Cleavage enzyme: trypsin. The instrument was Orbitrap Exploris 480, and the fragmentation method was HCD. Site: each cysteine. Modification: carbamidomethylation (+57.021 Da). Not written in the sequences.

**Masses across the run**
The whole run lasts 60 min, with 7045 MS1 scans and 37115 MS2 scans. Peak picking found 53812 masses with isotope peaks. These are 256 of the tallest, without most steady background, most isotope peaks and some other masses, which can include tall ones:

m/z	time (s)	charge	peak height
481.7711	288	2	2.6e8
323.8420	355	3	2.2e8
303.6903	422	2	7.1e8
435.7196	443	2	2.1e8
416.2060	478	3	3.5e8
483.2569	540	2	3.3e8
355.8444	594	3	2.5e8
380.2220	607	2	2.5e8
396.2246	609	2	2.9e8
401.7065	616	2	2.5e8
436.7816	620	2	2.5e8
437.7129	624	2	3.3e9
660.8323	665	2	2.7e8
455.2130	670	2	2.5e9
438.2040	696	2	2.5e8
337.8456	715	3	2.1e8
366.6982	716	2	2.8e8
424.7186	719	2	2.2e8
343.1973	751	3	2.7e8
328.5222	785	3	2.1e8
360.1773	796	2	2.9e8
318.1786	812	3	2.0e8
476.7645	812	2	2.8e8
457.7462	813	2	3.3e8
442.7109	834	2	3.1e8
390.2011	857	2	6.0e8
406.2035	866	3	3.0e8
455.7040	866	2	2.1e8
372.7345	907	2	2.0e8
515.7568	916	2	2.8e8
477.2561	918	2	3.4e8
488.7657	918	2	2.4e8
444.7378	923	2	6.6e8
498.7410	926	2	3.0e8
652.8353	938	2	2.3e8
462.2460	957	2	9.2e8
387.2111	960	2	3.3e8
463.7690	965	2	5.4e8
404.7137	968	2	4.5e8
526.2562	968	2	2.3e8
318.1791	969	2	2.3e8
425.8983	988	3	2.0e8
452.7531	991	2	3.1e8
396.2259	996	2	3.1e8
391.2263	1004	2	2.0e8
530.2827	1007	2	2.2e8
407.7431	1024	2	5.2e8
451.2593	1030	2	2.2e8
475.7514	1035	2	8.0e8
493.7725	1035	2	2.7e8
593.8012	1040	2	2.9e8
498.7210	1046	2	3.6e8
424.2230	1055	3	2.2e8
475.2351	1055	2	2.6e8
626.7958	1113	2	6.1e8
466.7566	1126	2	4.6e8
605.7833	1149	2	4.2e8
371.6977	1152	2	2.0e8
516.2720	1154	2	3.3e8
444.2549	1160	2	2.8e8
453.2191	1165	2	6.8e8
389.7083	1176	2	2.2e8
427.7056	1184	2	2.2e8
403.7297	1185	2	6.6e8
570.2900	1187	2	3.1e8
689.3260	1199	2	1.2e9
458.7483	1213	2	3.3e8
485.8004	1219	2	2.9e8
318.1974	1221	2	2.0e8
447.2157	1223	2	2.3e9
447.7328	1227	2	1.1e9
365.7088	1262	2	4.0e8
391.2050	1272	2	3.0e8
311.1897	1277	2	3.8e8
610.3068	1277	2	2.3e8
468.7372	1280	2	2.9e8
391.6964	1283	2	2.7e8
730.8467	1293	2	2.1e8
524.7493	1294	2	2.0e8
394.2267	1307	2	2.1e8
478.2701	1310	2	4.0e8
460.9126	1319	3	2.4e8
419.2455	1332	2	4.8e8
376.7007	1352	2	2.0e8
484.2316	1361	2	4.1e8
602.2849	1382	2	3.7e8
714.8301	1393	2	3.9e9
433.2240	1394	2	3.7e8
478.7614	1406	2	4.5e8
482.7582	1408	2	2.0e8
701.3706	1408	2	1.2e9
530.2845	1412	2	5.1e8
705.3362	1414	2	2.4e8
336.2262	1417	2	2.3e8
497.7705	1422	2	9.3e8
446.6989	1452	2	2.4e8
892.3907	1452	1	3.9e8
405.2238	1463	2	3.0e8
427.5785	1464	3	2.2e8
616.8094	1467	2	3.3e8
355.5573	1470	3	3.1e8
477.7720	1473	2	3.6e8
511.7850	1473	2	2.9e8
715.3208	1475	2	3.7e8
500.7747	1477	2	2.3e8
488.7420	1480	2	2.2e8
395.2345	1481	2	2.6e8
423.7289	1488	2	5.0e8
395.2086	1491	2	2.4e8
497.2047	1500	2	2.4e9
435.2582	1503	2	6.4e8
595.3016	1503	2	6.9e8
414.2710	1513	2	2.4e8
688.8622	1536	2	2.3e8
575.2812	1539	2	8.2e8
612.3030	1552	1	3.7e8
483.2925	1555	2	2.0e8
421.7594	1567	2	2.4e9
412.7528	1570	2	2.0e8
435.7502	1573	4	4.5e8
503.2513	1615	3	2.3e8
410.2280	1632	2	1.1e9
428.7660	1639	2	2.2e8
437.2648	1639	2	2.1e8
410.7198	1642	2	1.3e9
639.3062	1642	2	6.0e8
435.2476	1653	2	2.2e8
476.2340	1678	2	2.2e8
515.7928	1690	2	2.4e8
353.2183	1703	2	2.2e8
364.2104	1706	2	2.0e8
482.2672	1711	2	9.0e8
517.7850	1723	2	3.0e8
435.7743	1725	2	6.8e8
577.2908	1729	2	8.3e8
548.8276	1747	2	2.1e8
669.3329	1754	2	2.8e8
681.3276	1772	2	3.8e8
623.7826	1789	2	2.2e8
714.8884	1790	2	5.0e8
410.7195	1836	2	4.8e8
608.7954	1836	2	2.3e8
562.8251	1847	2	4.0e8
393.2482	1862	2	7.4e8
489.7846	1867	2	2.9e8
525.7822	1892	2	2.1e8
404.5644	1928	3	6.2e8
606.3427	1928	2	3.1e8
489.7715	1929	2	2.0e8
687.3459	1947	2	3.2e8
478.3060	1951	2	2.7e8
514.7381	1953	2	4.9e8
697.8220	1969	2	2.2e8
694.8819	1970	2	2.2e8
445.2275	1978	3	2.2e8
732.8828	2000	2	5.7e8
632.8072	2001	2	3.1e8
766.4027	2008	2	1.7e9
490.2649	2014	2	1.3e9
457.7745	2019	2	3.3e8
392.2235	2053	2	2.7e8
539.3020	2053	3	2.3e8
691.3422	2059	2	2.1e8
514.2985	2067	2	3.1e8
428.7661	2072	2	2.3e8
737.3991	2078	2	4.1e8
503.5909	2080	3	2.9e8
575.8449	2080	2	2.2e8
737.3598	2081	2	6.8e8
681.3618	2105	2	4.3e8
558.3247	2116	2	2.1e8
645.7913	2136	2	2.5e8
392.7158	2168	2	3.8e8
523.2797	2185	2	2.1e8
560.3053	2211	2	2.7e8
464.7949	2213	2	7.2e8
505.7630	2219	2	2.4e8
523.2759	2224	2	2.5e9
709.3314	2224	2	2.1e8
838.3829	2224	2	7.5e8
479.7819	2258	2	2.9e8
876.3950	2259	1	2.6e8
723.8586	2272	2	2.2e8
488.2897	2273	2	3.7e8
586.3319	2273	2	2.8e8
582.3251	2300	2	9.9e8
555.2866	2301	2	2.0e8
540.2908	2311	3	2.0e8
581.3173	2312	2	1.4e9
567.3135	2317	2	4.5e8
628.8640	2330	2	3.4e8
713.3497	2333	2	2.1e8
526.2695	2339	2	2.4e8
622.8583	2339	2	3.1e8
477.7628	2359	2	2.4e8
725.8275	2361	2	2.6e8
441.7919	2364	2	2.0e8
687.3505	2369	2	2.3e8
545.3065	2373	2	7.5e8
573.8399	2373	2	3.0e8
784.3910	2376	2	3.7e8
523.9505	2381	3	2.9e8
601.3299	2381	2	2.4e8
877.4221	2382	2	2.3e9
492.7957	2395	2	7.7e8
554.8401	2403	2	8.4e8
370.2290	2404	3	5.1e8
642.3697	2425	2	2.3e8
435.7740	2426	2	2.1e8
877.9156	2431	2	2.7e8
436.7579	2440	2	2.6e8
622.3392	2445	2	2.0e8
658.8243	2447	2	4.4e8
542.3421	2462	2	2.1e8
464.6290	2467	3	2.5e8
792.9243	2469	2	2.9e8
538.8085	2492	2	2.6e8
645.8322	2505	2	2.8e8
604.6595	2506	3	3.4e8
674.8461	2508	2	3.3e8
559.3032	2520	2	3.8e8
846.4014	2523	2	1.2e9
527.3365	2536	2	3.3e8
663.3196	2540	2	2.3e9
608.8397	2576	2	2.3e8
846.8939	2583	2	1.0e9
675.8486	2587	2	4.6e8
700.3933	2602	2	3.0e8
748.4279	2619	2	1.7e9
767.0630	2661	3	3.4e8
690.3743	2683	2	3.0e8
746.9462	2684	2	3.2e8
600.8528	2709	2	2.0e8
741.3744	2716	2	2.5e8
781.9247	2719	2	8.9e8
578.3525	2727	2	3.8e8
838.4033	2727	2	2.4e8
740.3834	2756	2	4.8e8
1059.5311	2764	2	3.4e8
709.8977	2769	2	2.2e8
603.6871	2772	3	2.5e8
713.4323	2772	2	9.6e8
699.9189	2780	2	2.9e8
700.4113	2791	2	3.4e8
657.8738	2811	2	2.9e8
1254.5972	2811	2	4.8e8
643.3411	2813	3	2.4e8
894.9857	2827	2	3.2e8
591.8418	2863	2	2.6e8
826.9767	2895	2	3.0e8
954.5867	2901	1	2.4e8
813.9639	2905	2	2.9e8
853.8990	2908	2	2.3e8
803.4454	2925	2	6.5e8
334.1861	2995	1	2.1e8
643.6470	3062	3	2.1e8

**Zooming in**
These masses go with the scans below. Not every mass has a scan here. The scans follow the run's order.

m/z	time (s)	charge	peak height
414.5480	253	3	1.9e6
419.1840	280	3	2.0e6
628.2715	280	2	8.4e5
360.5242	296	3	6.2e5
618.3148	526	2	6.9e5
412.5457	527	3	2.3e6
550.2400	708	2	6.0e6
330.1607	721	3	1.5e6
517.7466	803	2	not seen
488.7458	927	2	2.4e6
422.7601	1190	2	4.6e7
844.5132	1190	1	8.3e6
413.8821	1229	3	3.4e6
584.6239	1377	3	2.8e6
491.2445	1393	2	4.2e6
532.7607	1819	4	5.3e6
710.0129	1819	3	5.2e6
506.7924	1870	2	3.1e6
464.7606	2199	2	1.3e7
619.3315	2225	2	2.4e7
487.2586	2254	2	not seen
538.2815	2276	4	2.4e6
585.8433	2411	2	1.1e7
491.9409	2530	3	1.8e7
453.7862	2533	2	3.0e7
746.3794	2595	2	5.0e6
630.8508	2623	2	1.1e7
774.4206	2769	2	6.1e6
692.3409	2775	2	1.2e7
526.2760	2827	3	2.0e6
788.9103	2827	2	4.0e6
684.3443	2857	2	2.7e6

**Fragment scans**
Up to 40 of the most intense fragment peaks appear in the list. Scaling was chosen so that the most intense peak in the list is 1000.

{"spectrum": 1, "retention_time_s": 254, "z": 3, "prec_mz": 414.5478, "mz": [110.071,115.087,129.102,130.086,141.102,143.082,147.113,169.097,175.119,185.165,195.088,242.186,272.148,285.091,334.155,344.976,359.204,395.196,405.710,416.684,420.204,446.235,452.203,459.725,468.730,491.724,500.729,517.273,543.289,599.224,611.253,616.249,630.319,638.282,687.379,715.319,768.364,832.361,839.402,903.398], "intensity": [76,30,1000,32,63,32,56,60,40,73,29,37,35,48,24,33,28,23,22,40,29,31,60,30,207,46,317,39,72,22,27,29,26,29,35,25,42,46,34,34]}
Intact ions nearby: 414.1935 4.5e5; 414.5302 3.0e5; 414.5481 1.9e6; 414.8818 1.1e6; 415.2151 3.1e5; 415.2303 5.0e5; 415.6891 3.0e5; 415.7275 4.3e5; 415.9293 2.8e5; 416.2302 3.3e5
Suggested sequence: LKPAGHNETM[+15.9949]K
Confidence: almost certain, 99%
Fragment annotation: imm. H at 110.071, y1-H2O at 129.102, y1-NH3 at 130.086, y1 at 147.113, b2 at 242.186, y9³⁺ at 334.155, y3 at 395.196, y7²⁺ at 416.684, y8-CH4SO²⁺ at 420.204, y8²⁺ at 452.203, y9-CH4SO²⁺ at 468.730, y9-H2O²⁺ at 491.724, y9²⁺ at 500.729, y5 at 638.282, y7-CH4SO at 768.364, y7 at 832.361, y8-CH4SO at 839.402, y8 at 903.398

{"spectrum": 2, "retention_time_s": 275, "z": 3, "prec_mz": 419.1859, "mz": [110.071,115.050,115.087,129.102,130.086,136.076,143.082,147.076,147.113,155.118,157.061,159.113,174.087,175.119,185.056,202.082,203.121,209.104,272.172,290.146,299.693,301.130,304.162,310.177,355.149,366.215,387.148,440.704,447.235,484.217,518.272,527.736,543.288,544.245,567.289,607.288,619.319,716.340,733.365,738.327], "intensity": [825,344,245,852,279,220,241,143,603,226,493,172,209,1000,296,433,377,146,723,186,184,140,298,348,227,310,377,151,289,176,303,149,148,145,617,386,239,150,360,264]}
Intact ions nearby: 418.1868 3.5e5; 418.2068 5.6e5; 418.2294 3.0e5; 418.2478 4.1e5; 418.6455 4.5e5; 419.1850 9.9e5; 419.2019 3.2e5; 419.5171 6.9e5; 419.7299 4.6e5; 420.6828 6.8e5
Suggested sequence: SNSSM[+15.9949]NTAHYK
Confidence: almost certain, 99%
Fragment annotation: imm. H at 110.071, y1-H2O at 129.102, y1-NH3 at 130.086, imm. Y at 136.076, y2-NH3²⁺ at 147.076, y1 at 147.113, a2 at 174.087, b2-NH3 at 185.056, b2 at 202.082, y2 at 310.177, y7²⁺ at 440.704, y3 at 447.235, y8²⁺ at 484.217, y4 at 518.272, y9²⁺ at 527.736, y5 at 619.319, y6-NH3 at 716.340, y6 at 733.365

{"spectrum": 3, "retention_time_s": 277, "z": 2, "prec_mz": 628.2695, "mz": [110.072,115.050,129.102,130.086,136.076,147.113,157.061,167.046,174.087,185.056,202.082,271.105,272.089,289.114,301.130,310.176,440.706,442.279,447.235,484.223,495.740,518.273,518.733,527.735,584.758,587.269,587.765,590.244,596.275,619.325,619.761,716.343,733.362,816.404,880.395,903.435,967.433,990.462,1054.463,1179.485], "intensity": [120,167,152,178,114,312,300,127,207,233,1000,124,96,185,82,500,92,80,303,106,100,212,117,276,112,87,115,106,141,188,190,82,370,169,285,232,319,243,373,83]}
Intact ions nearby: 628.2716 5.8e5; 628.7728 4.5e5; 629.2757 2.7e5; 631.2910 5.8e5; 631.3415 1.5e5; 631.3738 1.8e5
The same neutral mass as scan 2, at another charge and at about the same time. Recurring here: scan 2's y2, y3, y4, y5, y6, y7²⁺, y8²⁺ and y9²⁺.
Suggested sequence: SNSSM[+15.9949]NTAHYK
Confidence: almost certain, 99%
Fragment annotation: imm. H at 110.072, y1-H2O at 129.102, y1-NH3 at 130.086, imm. Y at 136.076, y1 at 147.113, a2 at 174.087, b2-NH3 at 185.056, b2 at 202.082, b3-H2O at 271.105, b3-NH3 at 272.089, b3 at 289.114, internal HY at 301.130, y2 at 310.176, y7²⁺ at 440.706, y3 at 447.235, y8²⁺ at 484.223, y9-CH4SO²⁺ at 495.740, y4 at 518.273, y9-H2O²⁺ at 518.733, y9²⁺ at 527.735, y10²⁺ at 584.758, p-CH4SO²⁺ at 596.275, y5 at 619.325, p-NH3²⁺ at 619.761, y6-NH3 at 716.343, y6 at 733.362, y7-CH4SO at 816.404, y7 at 880.395, y8-CH4SO at 903.435, y8 at 967.433, y9-CH4SO at 990.462, y9 at 1054.463

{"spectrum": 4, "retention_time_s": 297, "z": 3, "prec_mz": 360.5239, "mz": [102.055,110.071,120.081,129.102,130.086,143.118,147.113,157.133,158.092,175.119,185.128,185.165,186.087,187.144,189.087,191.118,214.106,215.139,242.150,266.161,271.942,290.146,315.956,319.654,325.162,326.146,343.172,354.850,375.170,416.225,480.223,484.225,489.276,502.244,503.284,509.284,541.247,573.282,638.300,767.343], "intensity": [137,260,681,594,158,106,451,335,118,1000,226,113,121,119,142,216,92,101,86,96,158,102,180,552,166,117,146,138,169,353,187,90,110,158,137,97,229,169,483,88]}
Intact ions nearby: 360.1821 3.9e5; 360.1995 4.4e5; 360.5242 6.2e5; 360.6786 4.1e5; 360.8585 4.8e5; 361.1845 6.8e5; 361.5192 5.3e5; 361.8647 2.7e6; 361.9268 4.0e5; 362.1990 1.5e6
Suggested sequence: KALEPGGHDR
Confidence: almost certain, 99%
Fragment annotation: imm. E at 102.055, imm. H at 110.071, y1-NH3 at 158.092, y1 at 175.119, y3²⁺ at 214.106, y2 at 290.146, y6²⁺ at 319.654, p-NH3³⁺ at 354.850, y7-H2O²⁺ at 375.170, y4 at 484.225, y5 at 541.247, y6 at 638.300, y7 at 767.343

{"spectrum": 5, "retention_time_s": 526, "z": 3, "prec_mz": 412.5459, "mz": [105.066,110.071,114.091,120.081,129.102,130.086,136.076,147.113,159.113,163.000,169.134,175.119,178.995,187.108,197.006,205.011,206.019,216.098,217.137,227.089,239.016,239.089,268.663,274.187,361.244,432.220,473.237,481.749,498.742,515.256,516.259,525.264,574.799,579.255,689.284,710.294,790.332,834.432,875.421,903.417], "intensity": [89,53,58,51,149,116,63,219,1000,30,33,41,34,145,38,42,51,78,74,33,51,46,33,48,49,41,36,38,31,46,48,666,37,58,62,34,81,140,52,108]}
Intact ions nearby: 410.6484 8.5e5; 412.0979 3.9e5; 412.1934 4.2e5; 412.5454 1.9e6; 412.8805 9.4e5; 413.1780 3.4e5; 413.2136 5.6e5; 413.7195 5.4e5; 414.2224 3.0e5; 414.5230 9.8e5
Suggested sequence: SVSQSDRDTLK
Confidence: almost certain, 99%
Fragment annotation: y1-H2O at 129.102, y1-NH3 at 130.086, y1 at 147.113, a2 at 159.113, b2 at 187.108, internal SQ at 216.098, y3 at 361.244, y8-NH3²⁺ at 473.237, y8²⁺ at 481.749, y9-H2O²⁺ at 516.259, y9²⁺ at 525.264, y10²⁺ at 574.799, y7 at 834.432

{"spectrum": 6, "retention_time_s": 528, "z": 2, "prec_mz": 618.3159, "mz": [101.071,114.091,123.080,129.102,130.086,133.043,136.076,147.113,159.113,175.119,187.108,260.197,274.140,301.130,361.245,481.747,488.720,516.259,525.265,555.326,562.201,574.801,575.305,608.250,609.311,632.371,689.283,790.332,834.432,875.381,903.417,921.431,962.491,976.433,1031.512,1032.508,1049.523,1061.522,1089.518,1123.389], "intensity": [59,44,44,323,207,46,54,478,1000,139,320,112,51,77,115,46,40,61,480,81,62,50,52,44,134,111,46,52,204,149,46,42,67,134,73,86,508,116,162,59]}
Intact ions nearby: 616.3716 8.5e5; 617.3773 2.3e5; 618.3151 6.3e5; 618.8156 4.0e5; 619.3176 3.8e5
Same neutral mass as scan 5, in a different charge state and at about the same time. Shared peaks include scan 5's b2, y1, y3, y7, y8²⁺, y9²⁺ and y10²⁺.
Suggested sequence: SVSQSDRDTLK
Confidence: almost certain, 99%
Fragment annotation: imm. Q at 101.071, y1-H2O at 129.102, y1-NH3 at 130.086, y1 at 147.113, a2 at 159.113, b2 at 187.108, y2 at 260.197, b3 at 274.140, y3 at 361.245, y8²⁺ at 481.747, b9²⁺ at 488.720, y9-H2O²⁺ at 516.259, y9²⁺ at 525.265, y10²⁺ at 574.801, y10²⁺+i at 575.305, p-H2O²⁺ at 609.311, y5 at 632.371, y7 at 834.432, b8 at 875.381, y8 at 962.491, b9 at 976.433, y9-H2O at 1031.512, y9-H2O+i at 1032.508, y9 at 1049.523, a10 at 1061.522, b10 at 1089.518

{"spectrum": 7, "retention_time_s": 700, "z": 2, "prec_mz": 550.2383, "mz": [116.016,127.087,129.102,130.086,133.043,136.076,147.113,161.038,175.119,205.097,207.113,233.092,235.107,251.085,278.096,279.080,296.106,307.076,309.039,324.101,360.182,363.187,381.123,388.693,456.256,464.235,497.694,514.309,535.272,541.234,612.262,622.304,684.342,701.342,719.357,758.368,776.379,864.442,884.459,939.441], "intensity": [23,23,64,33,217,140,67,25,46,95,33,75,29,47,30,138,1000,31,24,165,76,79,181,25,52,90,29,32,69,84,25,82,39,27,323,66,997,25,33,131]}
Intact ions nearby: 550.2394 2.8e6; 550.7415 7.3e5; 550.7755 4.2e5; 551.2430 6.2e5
Suggested sequence: CYGPSATSEK
Confidence: almost certain, 99%
Fragment annotation: y1-H2O at 129.102, y1-NH3 at 130.086, a1 at 133.043, imm. Y at 136.076, y1 at 147.113, a2 at 296.106, b2 at 324.101, y7²⁺ at 360.182, y3 at 363.187, b3 at 381.123, y8²⁺ at 388.693, y4 at 464.235, y5 at 535.272, p-H2O²⁺ at 541.234, y6 at 622.304, y7-H2O at 701.342, y7 at 719.357, y8-H2O at 758.368, y8 at 776.379, y9 at 939.441

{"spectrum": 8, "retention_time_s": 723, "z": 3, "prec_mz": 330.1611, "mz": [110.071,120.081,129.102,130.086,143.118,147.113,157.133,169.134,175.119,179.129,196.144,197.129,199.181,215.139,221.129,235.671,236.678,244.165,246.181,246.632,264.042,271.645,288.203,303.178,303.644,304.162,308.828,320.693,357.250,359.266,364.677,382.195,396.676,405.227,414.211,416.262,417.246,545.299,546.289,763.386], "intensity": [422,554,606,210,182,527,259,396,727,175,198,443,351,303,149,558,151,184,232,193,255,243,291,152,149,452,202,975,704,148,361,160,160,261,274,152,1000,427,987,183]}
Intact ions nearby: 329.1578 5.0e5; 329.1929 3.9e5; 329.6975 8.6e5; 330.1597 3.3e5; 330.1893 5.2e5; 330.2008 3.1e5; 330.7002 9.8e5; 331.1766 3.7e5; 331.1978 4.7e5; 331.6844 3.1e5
Suggested sequence: PVADHM[+15.9949]FR
Confidence: less likely, 30%
Fragment annotation: imm. H at 110.071, imm. F at 120.081, a2 at 169.134, y1 at 175.119, b2 at 197.129, y4-CH4SO²⁺ at 271.645, y4²⁺ at 303.644, p-CH4SO³⁺ at 308.828, y6-CH4SO²⁺ at 364.677, y6²⁺ at 396.676, y3-CH4SO at 405.227

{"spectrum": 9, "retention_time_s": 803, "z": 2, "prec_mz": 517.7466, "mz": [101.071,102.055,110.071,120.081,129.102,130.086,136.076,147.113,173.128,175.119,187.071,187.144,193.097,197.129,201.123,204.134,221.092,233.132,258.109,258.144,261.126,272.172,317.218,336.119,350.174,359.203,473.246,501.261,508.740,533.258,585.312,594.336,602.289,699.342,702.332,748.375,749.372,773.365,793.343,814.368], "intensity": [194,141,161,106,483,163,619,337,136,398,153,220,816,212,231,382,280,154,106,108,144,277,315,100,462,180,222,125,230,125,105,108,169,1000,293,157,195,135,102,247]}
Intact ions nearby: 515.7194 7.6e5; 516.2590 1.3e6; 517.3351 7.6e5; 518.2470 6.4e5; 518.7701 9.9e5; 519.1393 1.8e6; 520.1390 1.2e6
Suggested sequence: QLEQ[+0.9840]EQMK
Confidence: less likely, 20%
Competing matches: QLEQEQ[+0.9840]MK (less likely, 15%); M[+15.9949]LAPEAEEK selected as M+1 (less likely, 10%)
Fragment annotation, assuming the first: a1 at 101.071, imm. E at 102.055, y1-H2O at 129.102, y1-NH3 at 130.086, y1 at 147.113, y2-NH3 at 261.126, p-H2O²⁺ at 508.740, y6 at 793.343

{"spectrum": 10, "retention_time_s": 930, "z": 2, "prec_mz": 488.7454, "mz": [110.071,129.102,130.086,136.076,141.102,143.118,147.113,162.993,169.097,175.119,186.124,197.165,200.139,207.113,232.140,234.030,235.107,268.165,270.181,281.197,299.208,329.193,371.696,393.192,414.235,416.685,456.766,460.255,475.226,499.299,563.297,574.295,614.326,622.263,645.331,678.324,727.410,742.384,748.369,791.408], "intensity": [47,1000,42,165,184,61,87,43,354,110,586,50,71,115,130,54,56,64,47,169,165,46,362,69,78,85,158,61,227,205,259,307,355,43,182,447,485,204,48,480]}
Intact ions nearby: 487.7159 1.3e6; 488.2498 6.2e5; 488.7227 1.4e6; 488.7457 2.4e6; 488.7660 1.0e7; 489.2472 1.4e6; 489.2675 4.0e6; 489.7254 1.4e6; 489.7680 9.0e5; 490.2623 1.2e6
Suggested sequence: YAPAVGADGR
Confidence: highly likely, 95%
Fragment annotation: imm. Y at 136.076, y1 at 175.119, a2 at 207.113, y2 at 232.140, b2 at 235.107, internal PAV at 268.165, y8²⁺ at 371.696, y5 at 475.226, y6 at 574.295, y7 at 645.331, y8 at 742.384
Likely also present: GKLDGIAM[+15.9949]R (2+), giving b2 at 186.124, b3 at 299.208, y3 at 393.192, b4 at 414.235, y5 at 563.297, y6 at 678.324, y7 at 791.408

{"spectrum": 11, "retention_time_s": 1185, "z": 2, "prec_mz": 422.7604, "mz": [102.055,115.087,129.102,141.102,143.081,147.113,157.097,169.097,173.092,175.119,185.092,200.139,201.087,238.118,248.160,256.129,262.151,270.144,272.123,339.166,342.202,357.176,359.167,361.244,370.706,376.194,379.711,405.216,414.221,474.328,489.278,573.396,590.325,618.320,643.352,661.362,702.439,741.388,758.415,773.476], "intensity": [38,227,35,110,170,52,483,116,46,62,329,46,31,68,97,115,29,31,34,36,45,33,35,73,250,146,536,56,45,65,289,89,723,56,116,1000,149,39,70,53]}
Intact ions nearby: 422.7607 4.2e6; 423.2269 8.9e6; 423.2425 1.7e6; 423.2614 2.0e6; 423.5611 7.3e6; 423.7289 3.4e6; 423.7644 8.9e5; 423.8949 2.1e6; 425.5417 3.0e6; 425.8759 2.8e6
Suggested sequence: AAEVIITK
Confidence: almost certain, 99%
Fragment annotation: imm. E at 102.055, a2 at 115.087, y1-H2O at 129.102, b2 at 143.081, y1 at 147.113, y2 at 248.160, b3 at 272.123, y3 at 361.244, y4 at 474.328, y5 at 573.396, y6 at 702.439, y7 at 773.476

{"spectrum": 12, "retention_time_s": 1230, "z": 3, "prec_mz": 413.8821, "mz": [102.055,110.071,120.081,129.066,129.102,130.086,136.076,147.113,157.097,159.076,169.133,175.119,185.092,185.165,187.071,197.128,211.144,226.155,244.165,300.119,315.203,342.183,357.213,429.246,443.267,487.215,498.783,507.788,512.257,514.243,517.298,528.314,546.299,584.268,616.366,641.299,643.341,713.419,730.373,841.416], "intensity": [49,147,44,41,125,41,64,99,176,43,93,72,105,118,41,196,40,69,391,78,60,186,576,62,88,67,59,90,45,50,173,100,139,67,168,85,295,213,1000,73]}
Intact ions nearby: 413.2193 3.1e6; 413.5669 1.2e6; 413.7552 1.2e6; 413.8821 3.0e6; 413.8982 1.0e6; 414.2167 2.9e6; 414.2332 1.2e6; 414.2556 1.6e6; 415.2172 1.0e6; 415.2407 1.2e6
Suggested sequence: IVGESLEEHAR
Confidence: highly likely, 90%
Fragment annotation: imm. E at 102.055, imm. H at 110.071, y1 at 175.119, a2 at 185.165, y4 at 512.257, y9²⁺ at 514.243, y5 at 641.299, y7 at 841.416

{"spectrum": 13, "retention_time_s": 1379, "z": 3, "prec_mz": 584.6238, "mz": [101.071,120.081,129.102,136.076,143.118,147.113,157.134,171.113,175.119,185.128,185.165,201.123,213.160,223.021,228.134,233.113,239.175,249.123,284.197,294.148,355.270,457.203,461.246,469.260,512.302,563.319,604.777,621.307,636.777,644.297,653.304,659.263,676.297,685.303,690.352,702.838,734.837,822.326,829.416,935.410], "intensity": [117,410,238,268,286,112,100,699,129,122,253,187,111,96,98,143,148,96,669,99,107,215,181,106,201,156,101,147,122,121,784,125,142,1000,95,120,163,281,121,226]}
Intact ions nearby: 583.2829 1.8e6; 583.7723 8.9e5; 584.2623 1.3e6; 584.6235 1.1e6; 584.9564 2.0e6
Suggested sequence: VALVPTM[+15.9949]GNLHDGHM[+15.9949]K
Confidence: highly likely, 90%
Fragment annotation: y1-H2O at 129.102, a2 at 143.118, y1 at 147.113, b2 at 171.113, b3 at 284.197, y2 at 294.148, y11-CH4SO²⁺ at 604.777, y11²⁺ at 636.777, y12-CH4SO²⁺ at 653.304, y12-H2O²⁺ at 676.297, y12²⁺ at 685.303, y13-CH4SO²⁺ at 702.838, y13²⁺ at 734.837

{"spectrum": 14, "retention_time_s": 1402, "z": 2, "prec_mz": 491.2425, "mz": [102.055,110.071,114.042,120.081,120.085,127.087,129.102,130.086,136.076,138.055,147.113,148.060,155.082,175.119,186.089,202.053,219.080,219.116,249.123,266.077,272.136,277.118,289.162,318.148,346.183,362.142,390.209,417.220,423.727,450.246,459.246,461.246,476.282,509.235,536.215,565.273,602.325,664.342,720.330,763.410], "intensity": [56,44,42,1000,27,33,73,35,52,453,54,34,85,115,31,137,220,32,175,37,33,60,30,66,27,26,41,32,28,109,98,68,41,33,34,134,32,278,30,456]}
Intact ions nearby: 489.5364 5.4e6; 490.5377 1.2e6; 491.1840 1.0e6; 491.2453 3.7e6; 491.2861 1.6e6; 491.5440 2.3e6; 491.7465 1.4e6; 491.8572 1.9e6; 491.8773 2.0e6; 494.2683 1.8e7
Suggested sequence: AM[+15.9949]VVDQFR
Confidence: almost certain, 99%
Fragment annotation: imm. F at 120.081, b2-CH4SO at 155.082, y1 at 175.119, b2 at 219.080, b3 at 318.148, b4 at 417.220, y3 at 450.246, p-CH4SO²⁺ at 459.246, y4 at 565.273, y5 at 664.342, y6 at 763.410

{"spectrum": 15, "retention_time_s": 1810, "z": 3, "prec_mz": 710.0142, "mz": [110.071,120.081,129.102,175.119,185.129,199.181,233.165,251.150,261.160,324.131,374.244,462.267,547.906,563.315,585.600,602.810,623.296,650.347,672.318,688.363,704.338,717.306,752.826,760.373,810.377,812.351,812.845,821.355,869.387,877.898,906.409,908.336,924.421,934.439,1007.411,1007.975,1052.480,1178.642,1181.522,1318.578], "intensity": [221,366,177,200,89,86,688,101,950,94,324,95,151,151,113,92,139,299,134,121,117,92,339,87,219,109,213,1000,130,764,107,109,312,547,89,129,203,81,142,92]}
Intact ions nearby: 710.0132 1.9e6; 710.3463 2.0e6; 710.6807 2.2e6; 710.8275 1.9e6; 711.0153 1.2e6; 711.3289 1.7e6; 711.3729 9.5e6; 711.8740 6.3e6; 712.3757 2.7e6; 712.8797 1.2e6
Suggested sequence: LFILHADHEQNCSTSTVR
Confidence: almost certain, 99%
Fragment annotation: imm. H at 110.071, imm. F at 120.081, y1 at 175.119, a2 at 233.165, internal LH at 251.150, b2 at 261.160, internal HAD at 324.131, b3 at 374.244, y4 at 462.267, y5 at 563.315, y15³⁺ at 585.600, b10²⁺ at 602.810, y16³⁺ at 623.296, y6 at 650.347, y17³⁺ at 672.318, p-NH3³⁺ at 704.338, y12²⁺ at 717.306, y13²⁺ at 752.826, y7 at 810.377, y14-H2O²⁺ at 812.351, y14-NH3²⁺ at 812.845, y14²⁺ at 821.355, y15-NH3²⁺ at 869.387, y15²⁺ at 877.898, y8-H2O at 906.409, y8 at 924.421, y16²⁺ at 934.439, y17²⁺ at 1007.975, y9 at 1052.480, y10 at 1181.522, y11 at 1318.578

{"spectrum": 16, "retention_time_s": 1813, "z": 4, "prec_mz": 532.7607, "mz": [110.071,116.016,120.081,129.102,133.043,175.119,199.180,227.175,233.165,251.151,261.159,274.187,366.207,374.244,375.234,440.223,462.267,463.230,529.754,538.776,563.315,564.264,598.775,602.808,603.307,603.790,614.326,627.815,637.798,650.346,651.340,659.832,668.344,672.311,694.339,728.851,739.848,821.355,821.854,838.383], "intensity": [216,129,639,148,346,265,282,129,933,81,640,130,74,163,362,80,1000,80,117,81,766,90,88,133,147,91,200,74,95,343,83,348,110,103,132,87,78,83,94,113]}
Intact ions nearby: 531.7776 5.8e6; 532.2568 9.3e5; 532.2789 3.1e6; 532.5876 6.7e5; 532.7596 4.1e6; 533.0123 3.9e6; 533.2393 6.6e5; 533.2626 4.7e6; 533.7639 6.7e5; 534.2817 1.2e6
The same neutral mass as scan 15, in a different charge state and at about the same time. Shared peaks include that scan's b2, b3, b10²⁺, y1, y4, y5, y6 and y14²⁺.
Suggested sequence: LFILHADHEQNCSTSTVR
Confidence: almost certain, 99%
Fragment annotation: imm. H at 110.071, imm. F at 120.081, imm. C(cam) at 133.043, y1 at 175.119, internal IL-CO at 199.180, internal IL at 227.175, a2 at 233.165, internal LH at 251.151, b2 at 261.159, y2 at 274.187, b3 at 374.244, y3 at 375.234, b11³⁺ at 440.223, y4 at 462.267, b9²⁺ at 538.776, y5 at 563.315, b10²⁺ at 602.808, b10²⁺+i at 603.307, y6 at 650.346, b11²⁺ at 659.832, b12²⁺ at 739.848, y14²⁺ at 821.355, y14²⁺+i at 821.854

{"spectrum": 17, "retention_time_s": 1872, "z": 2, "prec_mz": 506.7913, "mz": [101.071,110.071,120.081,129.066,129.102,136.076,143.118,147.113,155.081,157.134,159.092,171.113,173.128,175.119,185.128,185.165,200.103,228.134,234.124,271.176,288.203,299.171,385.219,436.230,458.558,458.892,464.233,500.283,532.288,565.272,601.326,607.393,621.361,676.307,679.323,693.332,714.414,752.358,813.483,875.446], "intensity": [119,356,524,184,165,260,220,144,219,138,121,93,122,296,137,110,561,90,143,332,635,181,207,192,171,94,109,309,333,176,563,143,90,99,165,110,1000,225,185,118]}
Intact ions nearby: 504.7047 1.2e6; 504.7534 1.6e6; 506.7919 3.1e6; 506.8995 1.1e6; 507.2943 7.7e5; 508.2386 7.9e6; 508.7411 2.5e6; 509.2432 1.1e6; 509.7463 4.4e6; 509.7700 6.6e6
Suggested sequence: AGAVLTPDLR
Confidence: almost certain, 99%
Fragment annotation: a2 at 101.071, b2 at 129.066, internal AV-CO at 143.118, internal AV at 171.113, y1 at 175.119, b3 at 200.103, internal GAV at 228.134, y2-NH3 at 271.176, y2 at 288.203, b4 at 299.171, y3-H2O at 385.219, y4 at 500.283, y5 at 601.326, y6 at 714.414, y7 at 813.483
Likely also present: RLDFM[+15.9949]M[+15.9949]QEFNR (3+), giving y3 at 436.230, b4 at 532.288, y4 at 565.272, b5 at 679.323, y5 at 693.332

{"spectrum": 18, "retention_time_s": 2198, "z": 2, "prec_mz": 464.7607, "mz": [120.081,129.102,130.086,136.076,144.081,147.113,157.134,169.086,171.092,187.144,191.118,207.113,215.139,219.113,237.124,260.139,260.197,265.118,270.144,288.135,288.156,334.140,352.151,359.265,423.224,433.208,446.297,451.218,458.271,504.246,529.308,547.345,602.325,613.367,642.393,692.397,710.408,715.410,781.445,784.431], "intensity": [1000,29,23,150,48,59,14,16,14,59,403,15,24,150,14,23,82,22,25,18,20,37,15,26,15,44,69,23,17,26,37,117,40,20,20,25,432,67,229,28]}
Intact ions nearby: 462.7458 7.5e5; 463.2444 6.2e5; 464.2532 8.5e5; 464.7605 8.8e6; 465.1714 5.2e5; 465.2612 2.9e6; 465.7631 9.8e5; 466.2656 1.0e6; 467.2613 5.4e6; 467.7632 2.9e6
Suggested sequence: FAYTSVLK
Confidence: almost certain, 99%
Fragment annotation: imm. F at 120.081, y1-H2O at 129.102, y1-NH3 at 130.086, imm. Y at 136.076, y1 at 147.113, a2 at 191.118, y4-NH3²⁺ at 215.139, b2 at 219.113, internal YT-CO at 237.124, y2 at 260.197, internal YT at 265.118, internal TSV-H2O at 270.144, internal TSV at 288.156, internal YTS-H2O at 334.140, internal YTS at 352.151, y3 at 359.265, y4 at 446.297, internal YTSV at 451.218, y5 at 547.345, y6-H2O at 692.397, y6 at 710.408, y7 at 781.445

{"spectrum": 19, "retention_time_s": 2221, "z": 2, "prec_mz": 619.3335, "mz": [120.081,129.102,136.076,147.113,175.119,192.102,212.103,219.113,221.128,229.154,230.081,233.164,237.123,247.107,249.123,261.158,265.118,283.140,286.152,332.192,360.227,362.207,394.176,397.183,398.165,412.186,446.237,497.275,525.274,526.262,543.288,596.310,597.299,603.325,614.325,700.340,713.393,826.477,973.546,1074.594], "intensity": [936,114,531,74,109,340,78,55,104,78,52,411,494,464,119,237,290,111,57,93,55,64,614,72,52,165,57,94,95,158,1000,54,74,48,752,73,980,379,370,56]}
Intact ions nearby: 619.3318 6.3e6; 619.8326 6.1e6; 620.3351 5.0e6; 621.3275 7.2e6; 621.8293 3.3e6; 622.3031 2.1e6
Suggested sequence: YTFIVAPNANK
Confidence: almost certain, 99%
Fragment annotation: imm. F at 120.081, y1-H2O at 129.102, imm. Y at 136.076, y1 at 147.113, internal PN at 212.103, internal TF-CO at 221.128, a2 at 237.123, b2-H2O at 247.107, internal TF at 249.123, y2 at 261.158, b2 at 265.118, internal APN at 283.140, y3 at 332.192, internal FIV at 360.227, internal TFI at 362.207, b3-H2O at 394.176, internal PNAN at 397.183, b3 at 412.186, y4 at 446.237, a4 at 497.275, b4 at 525.274, y5-NH3 at 526.262, y5 at 543.288, y6-NH3 at 597.299, y6 at 614.325, y7 at 713.393, y8 at 826.477, y9 at 973.546, y10 at 1074.594

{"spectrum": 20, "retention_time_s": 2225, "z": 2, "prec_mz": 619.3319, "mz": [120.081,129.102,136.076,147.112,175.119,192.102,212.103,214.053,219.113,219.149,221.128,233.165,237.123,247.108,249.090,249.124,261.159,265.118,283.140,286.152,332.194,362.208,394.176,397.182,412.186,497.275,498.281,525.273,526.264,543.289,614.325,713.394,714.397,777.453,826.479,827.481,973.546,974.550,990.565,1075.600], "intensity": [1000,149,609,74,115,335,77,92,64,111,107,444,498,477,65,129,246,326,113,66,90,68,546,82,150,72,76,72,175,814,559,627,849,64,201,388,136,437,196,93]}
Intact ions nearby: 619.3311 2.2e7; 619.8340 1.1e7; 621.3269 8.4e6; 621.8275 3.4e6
Same precursor as scan 19 and at about the same time. The peaks in common include that scan's y1, y2, y3, y5, y6, y7, y8 and y9.
Suggested sequence: YTFIVAPNANK
Confidence: almost certain, 99%
Fragment annotation: imm. F at 120.081, y1-H2O at 129.102, imm. Y at 136.076, y1 at 147.112, internal PN at 212.103, internal TF-CO at 221.128, a2 at 237.123, b2-H2O at 247.108, internal TF at 249.124, y2 at 261.159, b2 at 265.118, internal APN at 283.140, y3 at 332.194, internal TFI at 362.208, b3-H2O at 394.176, internal PNAN at 397.182, b3 at 412.186, a4 at 497.275, b4 at 525.273, y5-NH3 at 526.264, y5 at 543.289, y6 at 614.325, y7 at 713.394, y8 at 826.479, y9 at 973.546

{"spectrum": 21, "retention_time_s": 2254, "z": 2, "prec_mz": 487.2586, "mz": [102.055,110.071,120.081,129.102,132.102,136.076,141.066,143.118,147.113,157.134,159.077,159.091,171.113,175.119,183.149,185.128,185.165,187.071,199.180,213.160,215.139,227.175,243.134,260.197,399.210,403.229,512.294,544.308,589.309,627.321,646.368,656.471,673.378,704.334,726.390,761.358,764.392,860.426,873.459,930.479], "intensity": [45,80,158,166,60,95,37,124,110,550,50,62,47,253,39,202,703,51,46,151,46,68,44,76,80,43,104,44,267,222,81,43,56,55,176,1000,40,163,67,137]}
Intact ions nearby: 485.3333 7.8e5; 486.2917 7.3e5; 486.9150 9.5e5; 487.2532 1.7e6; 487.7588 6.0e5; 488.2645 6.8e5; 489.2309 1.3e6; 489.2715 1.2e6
Suggested sequence: LVGDWIDR
Confidence: almost certain, 99%
Fragment annotation: imm. W at 159.091, y1 at 175.119, a2 at 185.165, b2 at 213.160, y3 at 403.229, y4 at 589.309, y5 at 704.334, y6 at 761.358, y7 at 860.426

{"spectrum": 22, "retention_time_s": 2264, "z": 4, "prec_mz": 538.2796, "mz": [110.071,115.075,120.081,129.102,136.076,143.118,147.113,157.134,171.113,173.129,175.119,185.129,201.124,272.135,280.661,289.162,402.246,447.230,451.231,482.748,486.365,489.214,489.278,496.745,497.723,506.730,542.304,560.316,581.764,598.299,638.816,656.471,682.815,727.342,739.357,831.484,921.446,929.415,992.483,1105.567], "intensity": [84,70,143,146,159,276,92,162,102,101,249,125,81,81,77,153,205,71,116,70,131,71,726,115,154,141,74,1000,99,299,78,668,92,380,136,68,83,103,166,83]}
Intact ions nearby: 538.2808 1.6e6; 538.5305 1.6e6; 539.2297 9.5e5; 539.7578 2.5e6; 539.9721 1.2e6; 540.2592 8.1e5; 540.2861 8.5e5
Suggested sequence: TKHYDYIAIGGGSGGIASINR
Confidence: almost certain, 98%
Fragment annotation: imm. H at 110.071, imm. Y at 136.076, internal IG-CO at 143.118, internal IA-CO at 157.134, internal IG at 171.113, internal SI-CO at 173.129, y1 at 175.119, internal IA at 185.129, internal SI at 201.124, y2-NH3 at 272.135, y5²⁺ at 280.661, y2 at 289.162, y3 at 402.246, y4 at 489.278, b8²⁺ at 496.745, y5-H2O at 542.304, y5 at 560.316, b12²⁺ at 638.816, b15²⁺ at 739.357, b7 at 921.446, b8 at 992.483, b9 at 1105.567

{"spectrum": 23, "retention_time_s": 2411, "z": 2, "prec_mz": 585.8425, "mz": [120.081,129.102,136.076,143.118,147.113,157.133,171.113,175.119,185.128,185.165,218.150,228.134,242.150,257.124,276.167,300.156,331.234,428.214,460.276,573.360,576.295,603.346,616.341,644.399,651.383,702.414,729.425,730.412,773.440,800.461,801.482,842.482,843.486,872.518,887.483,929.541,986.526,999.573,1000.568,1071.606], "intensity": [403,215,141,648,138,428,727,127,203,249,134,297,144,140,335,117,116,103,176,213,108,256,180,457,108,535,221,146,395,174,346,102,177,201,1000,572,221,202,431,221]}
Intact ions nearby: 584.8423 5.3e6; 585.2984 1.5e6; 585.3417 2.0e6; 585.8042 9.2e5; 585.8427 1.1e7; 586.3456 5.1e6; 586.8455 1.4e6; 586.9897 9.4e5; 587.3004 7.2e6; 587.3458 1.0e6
Suggested sequence: GAIGAVVLVDTR
Confidence: highly likely, 85%
Fragment annotation: y1 at 175.119, internal GAV at 228.134, b3 at 242.150, y2 at 276.167, y5 at 603.346, y6 at 702.414, y7 at 801.482, y8 at 872.518, y9 at 929.541
Likely also present: VAINEAIELAK (2+), giving y1 at 147.113, b2 at 171.113, y2 at 218.150, y3 at 331.234, y4 at 460.276, y5 at 573.360, y6 at 644.399, y7 at 773.440, y8 at 887.483, y9 at 1000.568, y10 at 1071.606

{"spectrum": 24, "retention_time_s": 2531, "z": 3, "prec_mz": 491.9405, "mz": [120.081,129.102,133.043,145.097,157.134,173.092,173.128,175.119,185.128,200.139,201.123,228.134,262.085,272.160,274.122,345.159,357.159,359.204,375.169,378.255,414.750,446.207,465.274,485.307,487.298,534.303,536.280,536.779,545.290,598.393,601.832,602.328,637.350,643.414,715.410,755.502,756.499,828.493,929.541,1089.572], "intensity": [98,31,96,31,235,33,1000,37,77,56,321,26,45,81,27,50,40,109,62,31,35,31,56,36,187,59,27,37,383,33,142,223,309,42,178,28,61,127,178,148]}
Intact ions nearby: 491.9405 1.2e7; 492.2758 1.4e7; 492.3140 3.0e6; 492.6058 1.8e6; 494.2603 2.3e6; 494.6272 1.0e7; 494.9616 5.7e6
Suggested sequence: SLAICTLLDKPSR
Confidence: almost certain, 99%
Fragment annotation: imm. C(cam) at 133.043, internal LA-CO at 157.134, a2 at 173.128, y1 at 175.119, internal LA at 185.128, b2 at 201.123, internal CT at 262.085, b3 at 272.160, internal IC at 274.122, internal AIC at 345.159, internal ICT-H2O at 357.159, y3 at 359.204, internal ICT at 375.169, y7²⁺ at 414.750, internal AICT at 446.207, y8²⁺ at 465.274, y4 at 487.298, y9-H2O²⁺ at 536.280, y9-NH3²⁺ at 536.779, y9²⁺ at 545.290, y10²⁺ at 601.832, y5 at 602.328, y11²⁺ at 637.350, y6 at 715.410, y7 at 828.493, y8 at 929.541, y9 at 1089.572

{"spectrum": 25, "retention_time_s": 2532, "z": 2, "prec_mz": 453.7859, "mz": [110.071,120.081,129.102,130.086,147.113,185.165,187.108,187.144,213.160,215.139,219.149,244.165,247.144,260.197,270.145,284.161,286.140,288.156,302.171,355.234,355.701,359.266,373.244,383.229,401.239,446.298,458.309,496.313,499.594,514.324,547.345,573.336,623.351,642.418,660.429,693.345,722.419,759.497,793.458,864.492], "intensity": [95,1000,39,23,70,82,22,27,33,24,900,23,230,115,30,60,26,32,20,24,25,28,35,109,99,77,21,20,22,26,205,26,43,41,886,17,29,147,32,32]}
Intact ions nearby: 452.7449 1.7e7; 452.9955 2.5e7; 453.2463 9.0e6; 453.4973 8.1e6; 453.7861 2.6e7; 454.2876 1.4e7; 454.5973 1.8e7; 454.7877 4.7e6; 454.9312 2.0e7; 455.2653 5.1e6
Suggested sequence: FVLTSVIK
Confidence: almost certain, 99%
Fragment annotation: imm. F at 120.081, y1-H2O at 129.102, y1-NH3 at 130.086, y1 at 147.113, internal SV at 187.108, y4-NH3²⁺ at 215.139, a2 at 219.149, b2 at 247.144, y2 at 260.197, internal TSV-H2O at 270.145, internal LTS-H2O at 284.161, internal TSV at 288.156, internal LTS at 302.171, y3 at 359.266, internal VLTS at 401.239, y4 at 446.298, y5 at 547.345, y6-H2O at 642.418, y6 at 660.429, y7 at 759.497
Likely also present: VLADVAAVLEHPK (3+), giving b2 at 213.160, y2 at 244.165, y5 at 623.351, y6 at 722.419, y7 at 793.458, y8 at 864.492

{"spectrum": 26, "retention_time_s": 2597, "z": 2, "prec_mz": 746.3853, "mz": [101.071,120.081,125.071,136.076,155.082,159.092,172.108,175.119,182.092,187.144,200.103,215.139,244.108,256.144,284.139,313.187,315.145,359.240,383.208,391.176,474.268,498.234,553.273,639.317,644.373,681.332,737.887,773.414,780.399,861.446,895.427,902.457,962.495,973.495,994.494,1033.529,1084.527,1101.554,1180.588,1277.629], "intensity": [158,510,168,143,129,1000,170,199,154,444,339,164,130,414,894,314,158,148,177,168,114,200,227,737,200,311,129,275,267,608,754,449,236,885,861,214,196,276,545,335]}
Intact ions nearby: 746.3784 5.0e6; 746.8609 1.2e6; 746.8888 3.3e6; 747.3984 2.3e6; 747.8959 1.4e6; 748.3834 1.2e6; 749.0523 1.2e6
Suggested sequence: TLPWVDVQGGTYR
Confidence: almost certain, 99%
Fragment annotation: imm. Q at 101.071, imm. Y at 136.076, imm. W at 159.092, y1 at 175.119, a2 at 187.144, b2 at 215.139, internal PW-CO at 256.144, internal PW at 284.139, internal PWV at 383.208, internal PWVD at 498.234, y5 at 553.273, y11²⁺ at 639.317, y6 at 681.332, y7 at 780.399, y8 at 895.427, y9 at 994.494, y11 at 1277.629
Likely also present: FGWQAEEAVDIAR (2+), giving y3 at 359.240, b3 at 391.176, y4 at 474.268, y6 at 644.373, y7 at 773.414, y8 at 902.457, y9 at 973.495, y10 at 1101.554

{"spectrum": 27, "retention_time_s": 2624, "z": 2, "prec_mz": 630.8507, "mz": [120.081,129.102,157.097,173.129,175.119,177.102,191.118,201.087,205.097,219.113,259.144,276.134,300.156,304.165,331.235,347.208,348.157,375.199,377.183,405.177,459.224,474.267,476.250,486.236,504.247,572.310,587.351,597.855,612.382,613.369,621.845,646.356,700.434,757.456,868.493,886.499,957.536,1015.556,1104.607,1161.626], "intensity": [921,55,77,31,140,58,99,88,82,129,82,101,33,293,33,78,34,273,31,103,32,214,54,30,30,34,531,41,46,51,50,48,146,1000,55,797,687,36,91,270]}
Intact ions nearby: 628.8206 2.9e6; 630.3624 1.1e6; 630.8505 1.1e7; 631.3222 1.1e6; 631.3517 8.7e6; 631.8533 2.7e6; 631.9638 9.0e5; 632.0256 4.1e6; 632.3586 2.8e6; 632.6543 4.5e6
Suggested sequence: VGFAEGILVAER
Confidence: almost certain, 99%
Fragment annotation: imm. F at 120.081, a2 at 129.102, b2 at 157.097, y1 at 175.119, internal GF-CO at 177.102, internal FA-CO at 191.118, internal AE at 201.087, internal GF at 205.097, internal FA at 219.113, internal GFA at 276.134, internal EGI at 300.156, b3 at 304.165, a4 at 347.208, internal FAE at 348.157, b4 at 375.199, internal GFAE at 405.177, y4 at 474.267, a5 at 476.250, b5-H2O at 486.236, b5 at 504.247, y11-H2O²⁺ at 572.310, y5 at 587.351, p-H2O²⁺ at 621.845, y6 at 700.434, y7 at 757.456, b9-H2O at 868.493, b9 at 886.499, b10 at 957.536, y10 at 1104.607, y11 at 1161.626

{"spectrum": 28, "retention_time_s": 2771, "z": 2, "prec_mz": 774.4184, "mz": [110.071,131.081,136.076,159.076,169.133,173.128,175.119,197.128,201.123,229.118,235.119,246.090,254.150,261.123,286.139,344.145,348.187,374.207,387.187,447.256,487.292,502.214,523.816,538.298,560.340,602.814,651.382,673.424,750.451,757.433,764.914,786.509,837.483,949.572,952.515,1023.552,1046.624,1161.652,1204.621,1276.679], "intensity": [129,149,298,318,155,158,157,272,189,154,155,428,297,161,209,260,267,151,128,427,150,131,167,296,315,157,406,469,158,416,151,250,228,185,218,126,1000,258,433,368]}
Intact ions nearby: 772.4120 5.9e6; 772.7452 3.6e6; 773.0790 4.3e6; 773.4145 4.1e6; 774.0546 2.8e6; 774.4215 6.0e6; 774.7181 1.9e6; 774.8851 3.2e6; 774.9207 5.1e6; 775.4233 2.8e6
Suggested sequence: ASLDDPYILIVNSK
Confidence: almost certain, 99%
Fragment annotation: a2 at 131.081, imm. Y at 136.076, b2 at 159.076, internal SL-CO at 173.128, internal SL at 201.123, internal LD at 229.118, b3-H2O at 254.150, internal PY at 261.123, internal LDD at 344.145, y3 at 348.187, internal PYI at 374.207, b4 at 387.187, y4 at 447.256, internal PYIL at 487.292, b5 at 502.214, y9²⁺ at 523.816, y5 at 560.340, y6 at 673.424, y7 at 786.509, y8 at 949.572, y9 at 1046.624, y10 at 1161.652, y11 at 1276.679

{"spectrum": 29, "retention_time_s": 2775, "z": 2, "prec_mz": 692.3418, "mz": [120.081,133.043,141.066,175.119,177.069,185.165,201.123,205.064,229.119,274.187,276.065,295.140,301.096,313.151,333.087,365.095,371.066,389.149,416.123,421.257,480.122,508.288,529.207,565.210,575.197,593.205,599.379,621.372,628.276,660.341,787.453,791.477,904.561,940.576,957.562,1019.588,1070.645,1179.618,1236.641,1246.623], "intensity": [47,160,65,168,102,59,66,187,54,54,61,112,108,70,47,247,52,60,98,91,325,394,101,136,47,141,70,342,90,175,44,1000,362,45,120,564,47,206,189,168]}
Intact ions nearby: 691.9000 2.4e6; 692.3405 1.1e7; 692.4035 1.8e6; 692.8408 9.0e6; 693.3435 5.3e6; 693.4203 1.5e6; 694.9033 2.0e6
Suggested sequence: M[+15.9949]GCDLVALSFVR
Confidence: almost certain, 99%
Fragment annotation: imm. F at 120.081, imm. C(cam) at 133.043, b2-CH4SO at 141.066, y1 at 175.119, a2 at 177.069, internal LS at 201.123, b2 at 205.064, internal DL at 229.119, y2 at 274.187, internal CD at 276.065, b3-CH4SO at 301.096, internal GCD at 333.087, b3 at 365.095, internal CDL at 389.149, b4-CH4SO at 416.123, y3 at 421.257, b4 at 480.122, y4 at 508.288, b5-CH4SO at 529.207, a5 at 565.210, b5-H2O at 575.197, b5 at 593.205, y5 at 621.372, b6-CH4SO at 628.276, p-CH4SO²⁺ at 660.341, y7 at 791.477, y8 at 904.561, y9 at 1019.588, y10 at 1179.618, y11 at 1236.641

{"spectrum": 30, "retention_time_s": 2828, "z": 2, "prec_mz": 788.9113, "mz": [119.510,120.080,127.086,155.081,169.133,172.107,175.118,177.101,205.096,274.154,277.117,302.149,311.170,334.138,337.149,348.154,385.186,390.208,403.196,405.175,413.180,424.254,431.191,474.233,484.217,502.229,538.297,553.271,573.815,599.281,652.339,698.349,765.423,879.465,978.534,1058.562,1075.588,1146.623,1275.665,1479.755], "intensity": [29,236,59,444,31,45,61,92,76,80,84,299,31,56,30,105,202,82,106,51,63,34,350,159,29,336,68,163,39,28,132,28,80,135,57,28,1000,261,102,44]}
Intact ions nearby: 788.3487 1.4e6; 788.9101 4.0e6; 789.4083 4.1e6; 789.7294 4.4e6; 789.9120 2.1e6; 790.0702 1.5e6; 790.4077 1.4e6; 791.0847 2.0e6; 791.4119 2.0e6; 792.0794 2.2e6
Suggested sequence: PGFEAPVNLVYSQR
Confidence: almost certain, 99%
Fragment annotation: imm. F at 120.080, a2 at 127.086, b2 at 155.081, y1 at 175.118, internal GF-CO at 177.101, internal GF at 205.096, a3 at 274.154, internal FE at 277.117, b3 at 302.149, internal PVN at 311.170, internal GFE at 334.138, internal FEA at 348.154, y3 at 390.208, a4 at 403.196, internal GFEA at 405.175, b4-H2O at 413.180, internal PVNL at 424.254, b4 at 431.191, a5 at 474.233, b5-H2O at 484.217, b5 at 502.229, y9²⁺ at 538.297, y4 at 553.271, y10²⁺ at 573.815, b6 at 599.281, y5 at 652.339, b7 at 698.349, y6 at 765.423, y7 at 879.465, y8 at 978.534, y9-NH3 at 1058.562, y9 at 1075.588, y10 at 1146.623, y11 at 1275.665, y13 at 1479.755

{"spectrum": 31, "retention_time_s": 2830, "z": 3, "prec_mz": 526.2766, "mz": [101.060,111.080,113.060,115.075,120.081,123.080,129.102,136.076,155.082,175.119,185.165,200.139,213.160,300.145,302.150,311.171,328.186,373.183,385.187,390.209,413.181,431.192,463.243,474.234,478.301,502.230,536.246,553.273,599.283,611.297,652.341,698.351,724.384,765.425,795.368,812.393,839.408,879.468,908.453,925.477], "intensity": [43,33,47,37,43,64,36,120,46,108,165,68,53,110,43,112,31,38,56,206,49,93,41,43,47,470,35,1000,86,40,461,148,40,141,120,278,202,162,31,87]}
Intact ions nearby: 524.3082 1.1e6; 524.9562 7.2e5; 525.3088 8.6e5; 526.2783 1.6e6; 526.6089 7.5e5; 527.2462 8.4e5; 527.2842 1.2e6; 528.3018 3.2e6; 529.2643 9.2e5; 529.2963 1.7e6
Same neutral mass as scan 30, at another charge and at about the same time. Recurring here: scan 30's b6, b7, y1, y3, y4, y5, y6 and y7.
Suggested sequence: PGFEAPVNLVYSQR
Confidence: almost certain, 99%
Fragment annotation: imm. F at 120.081, imm. Y at 136.076, b2 at 155.082, y1 at 175.119, internal LV-CO at 185.165, internal LV at 213.160, b3 at 302.150, internal PVN at 311.171, y3-NH3 at 373.183, y3 at 390.209, b4-H2O at 413.181, b4 at 431.192, a5 at 474.234, b5 at 502.230, y4-NH3 at 536.246, y4 at 553.273, b6 at 599.283, y5 at 652.341, b7 at 698.351, y6 at 765.425, b8-NH3 at 795.368, b8 at 812.393, y7 at 879.468, b9-NH3 at 908.453, b9 at 925.477

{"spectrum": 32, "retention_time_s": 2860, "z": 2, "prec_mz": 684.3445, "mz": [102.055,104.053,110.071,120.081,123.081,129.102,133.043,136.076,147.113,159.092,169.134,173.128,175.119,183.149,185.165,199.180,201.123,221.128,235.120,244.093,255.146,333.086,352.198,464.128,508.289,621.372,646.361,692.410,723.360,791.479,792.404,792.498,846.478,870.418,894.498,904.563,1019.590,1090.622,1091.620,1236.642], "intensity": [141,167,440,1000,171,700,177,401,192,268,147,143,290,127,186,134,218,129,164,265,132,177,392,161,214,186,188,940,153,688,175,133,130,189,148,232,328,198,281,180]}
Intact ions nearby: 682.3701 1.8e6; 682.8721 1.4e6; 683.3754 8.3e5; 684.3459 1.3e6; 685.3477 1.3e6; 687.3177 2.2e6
Relative to scan 29, the neutral mass is about 15.99 Da lighter. Shared peaks include that scan's y1, y4, y5, y7, y8, y9 and y11. Shifted by that mass: scan 29's b4 to 464.128.
Suggested sequence: MGCDLVALSFVR
Confidence: almost certain, 99%
Fragment annotation: imm. M at 104.053, imm. F at 120.081, imm. C(cam) at 133.043, internal LS-CO at 173.128, y1 at 175.119, internal LS at 201.123, internal GCD at 333.086, b4 at 464.128, y4 at 508.289, y5 at 621.372, y6 at 692.410, y7 at 791.479, y8 at 904.563, y9 at 1019.590, y11 at 1236.642

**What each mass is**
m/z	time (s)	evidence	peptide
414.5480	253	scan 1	LKPAGHNETM[+15.9949]K
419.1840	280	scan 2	SNSSM[+15.9949]NTAHYK
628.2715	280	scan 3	SNSSM[+15.9949]NTAHYK
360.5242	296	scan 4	KALEPGGHDR
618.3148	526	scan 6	SVSQSDRDTLK
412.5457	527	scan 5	SVSQSDRDTLK
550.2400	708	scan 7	CYGPSATSEK
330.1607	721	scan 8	PVADHM[+15.9949]FR (only a guess)
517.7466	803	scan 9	QLEQ[+0.9840]EQMK (only a guess)
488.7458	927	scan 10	YAPAVGADGR
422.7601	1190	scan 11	AAEVIITK
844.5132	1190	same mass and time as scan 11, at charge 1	AAEVIITK
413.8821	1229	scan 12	IVGESLEEHAR
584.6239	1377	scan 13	VALVPTM[+15.9949]GNLHDGHM[+15.9949]K
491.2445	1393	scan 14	AM[+15.9949]VVDQFR
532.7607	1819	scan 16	LFILHADHEQNCSTSTVR
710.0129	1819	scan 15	LFILHADHEQNCSTSTVR
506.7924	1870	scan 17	AGAVLTPDLR
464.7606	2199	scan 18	FAYTSVLK
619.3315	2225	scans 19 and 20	YTFIVAPNANK
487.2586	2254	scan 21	LVGDWIDR
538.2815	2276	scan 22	TKHYDYIAIGGGSGGIASINR
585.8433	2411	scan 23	GAIGAVVLVDTR
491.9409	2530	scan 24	SLAICTLLDKPSR
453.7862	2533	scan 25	FVLTSVIK
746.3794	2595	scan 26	TLPWVDVQGGTYR
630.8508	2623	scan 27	VGFAEGILVAER
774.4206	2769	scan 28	ASLDDPYILIVNSK
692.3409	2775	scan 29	M[+15.9949]GCDLVALSFVR
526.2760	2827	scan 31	PGFEAPVNLVYSQR
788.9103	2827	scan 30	PGFEAPVNLVYSQR
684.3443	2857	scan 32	MGCDLVALSFVR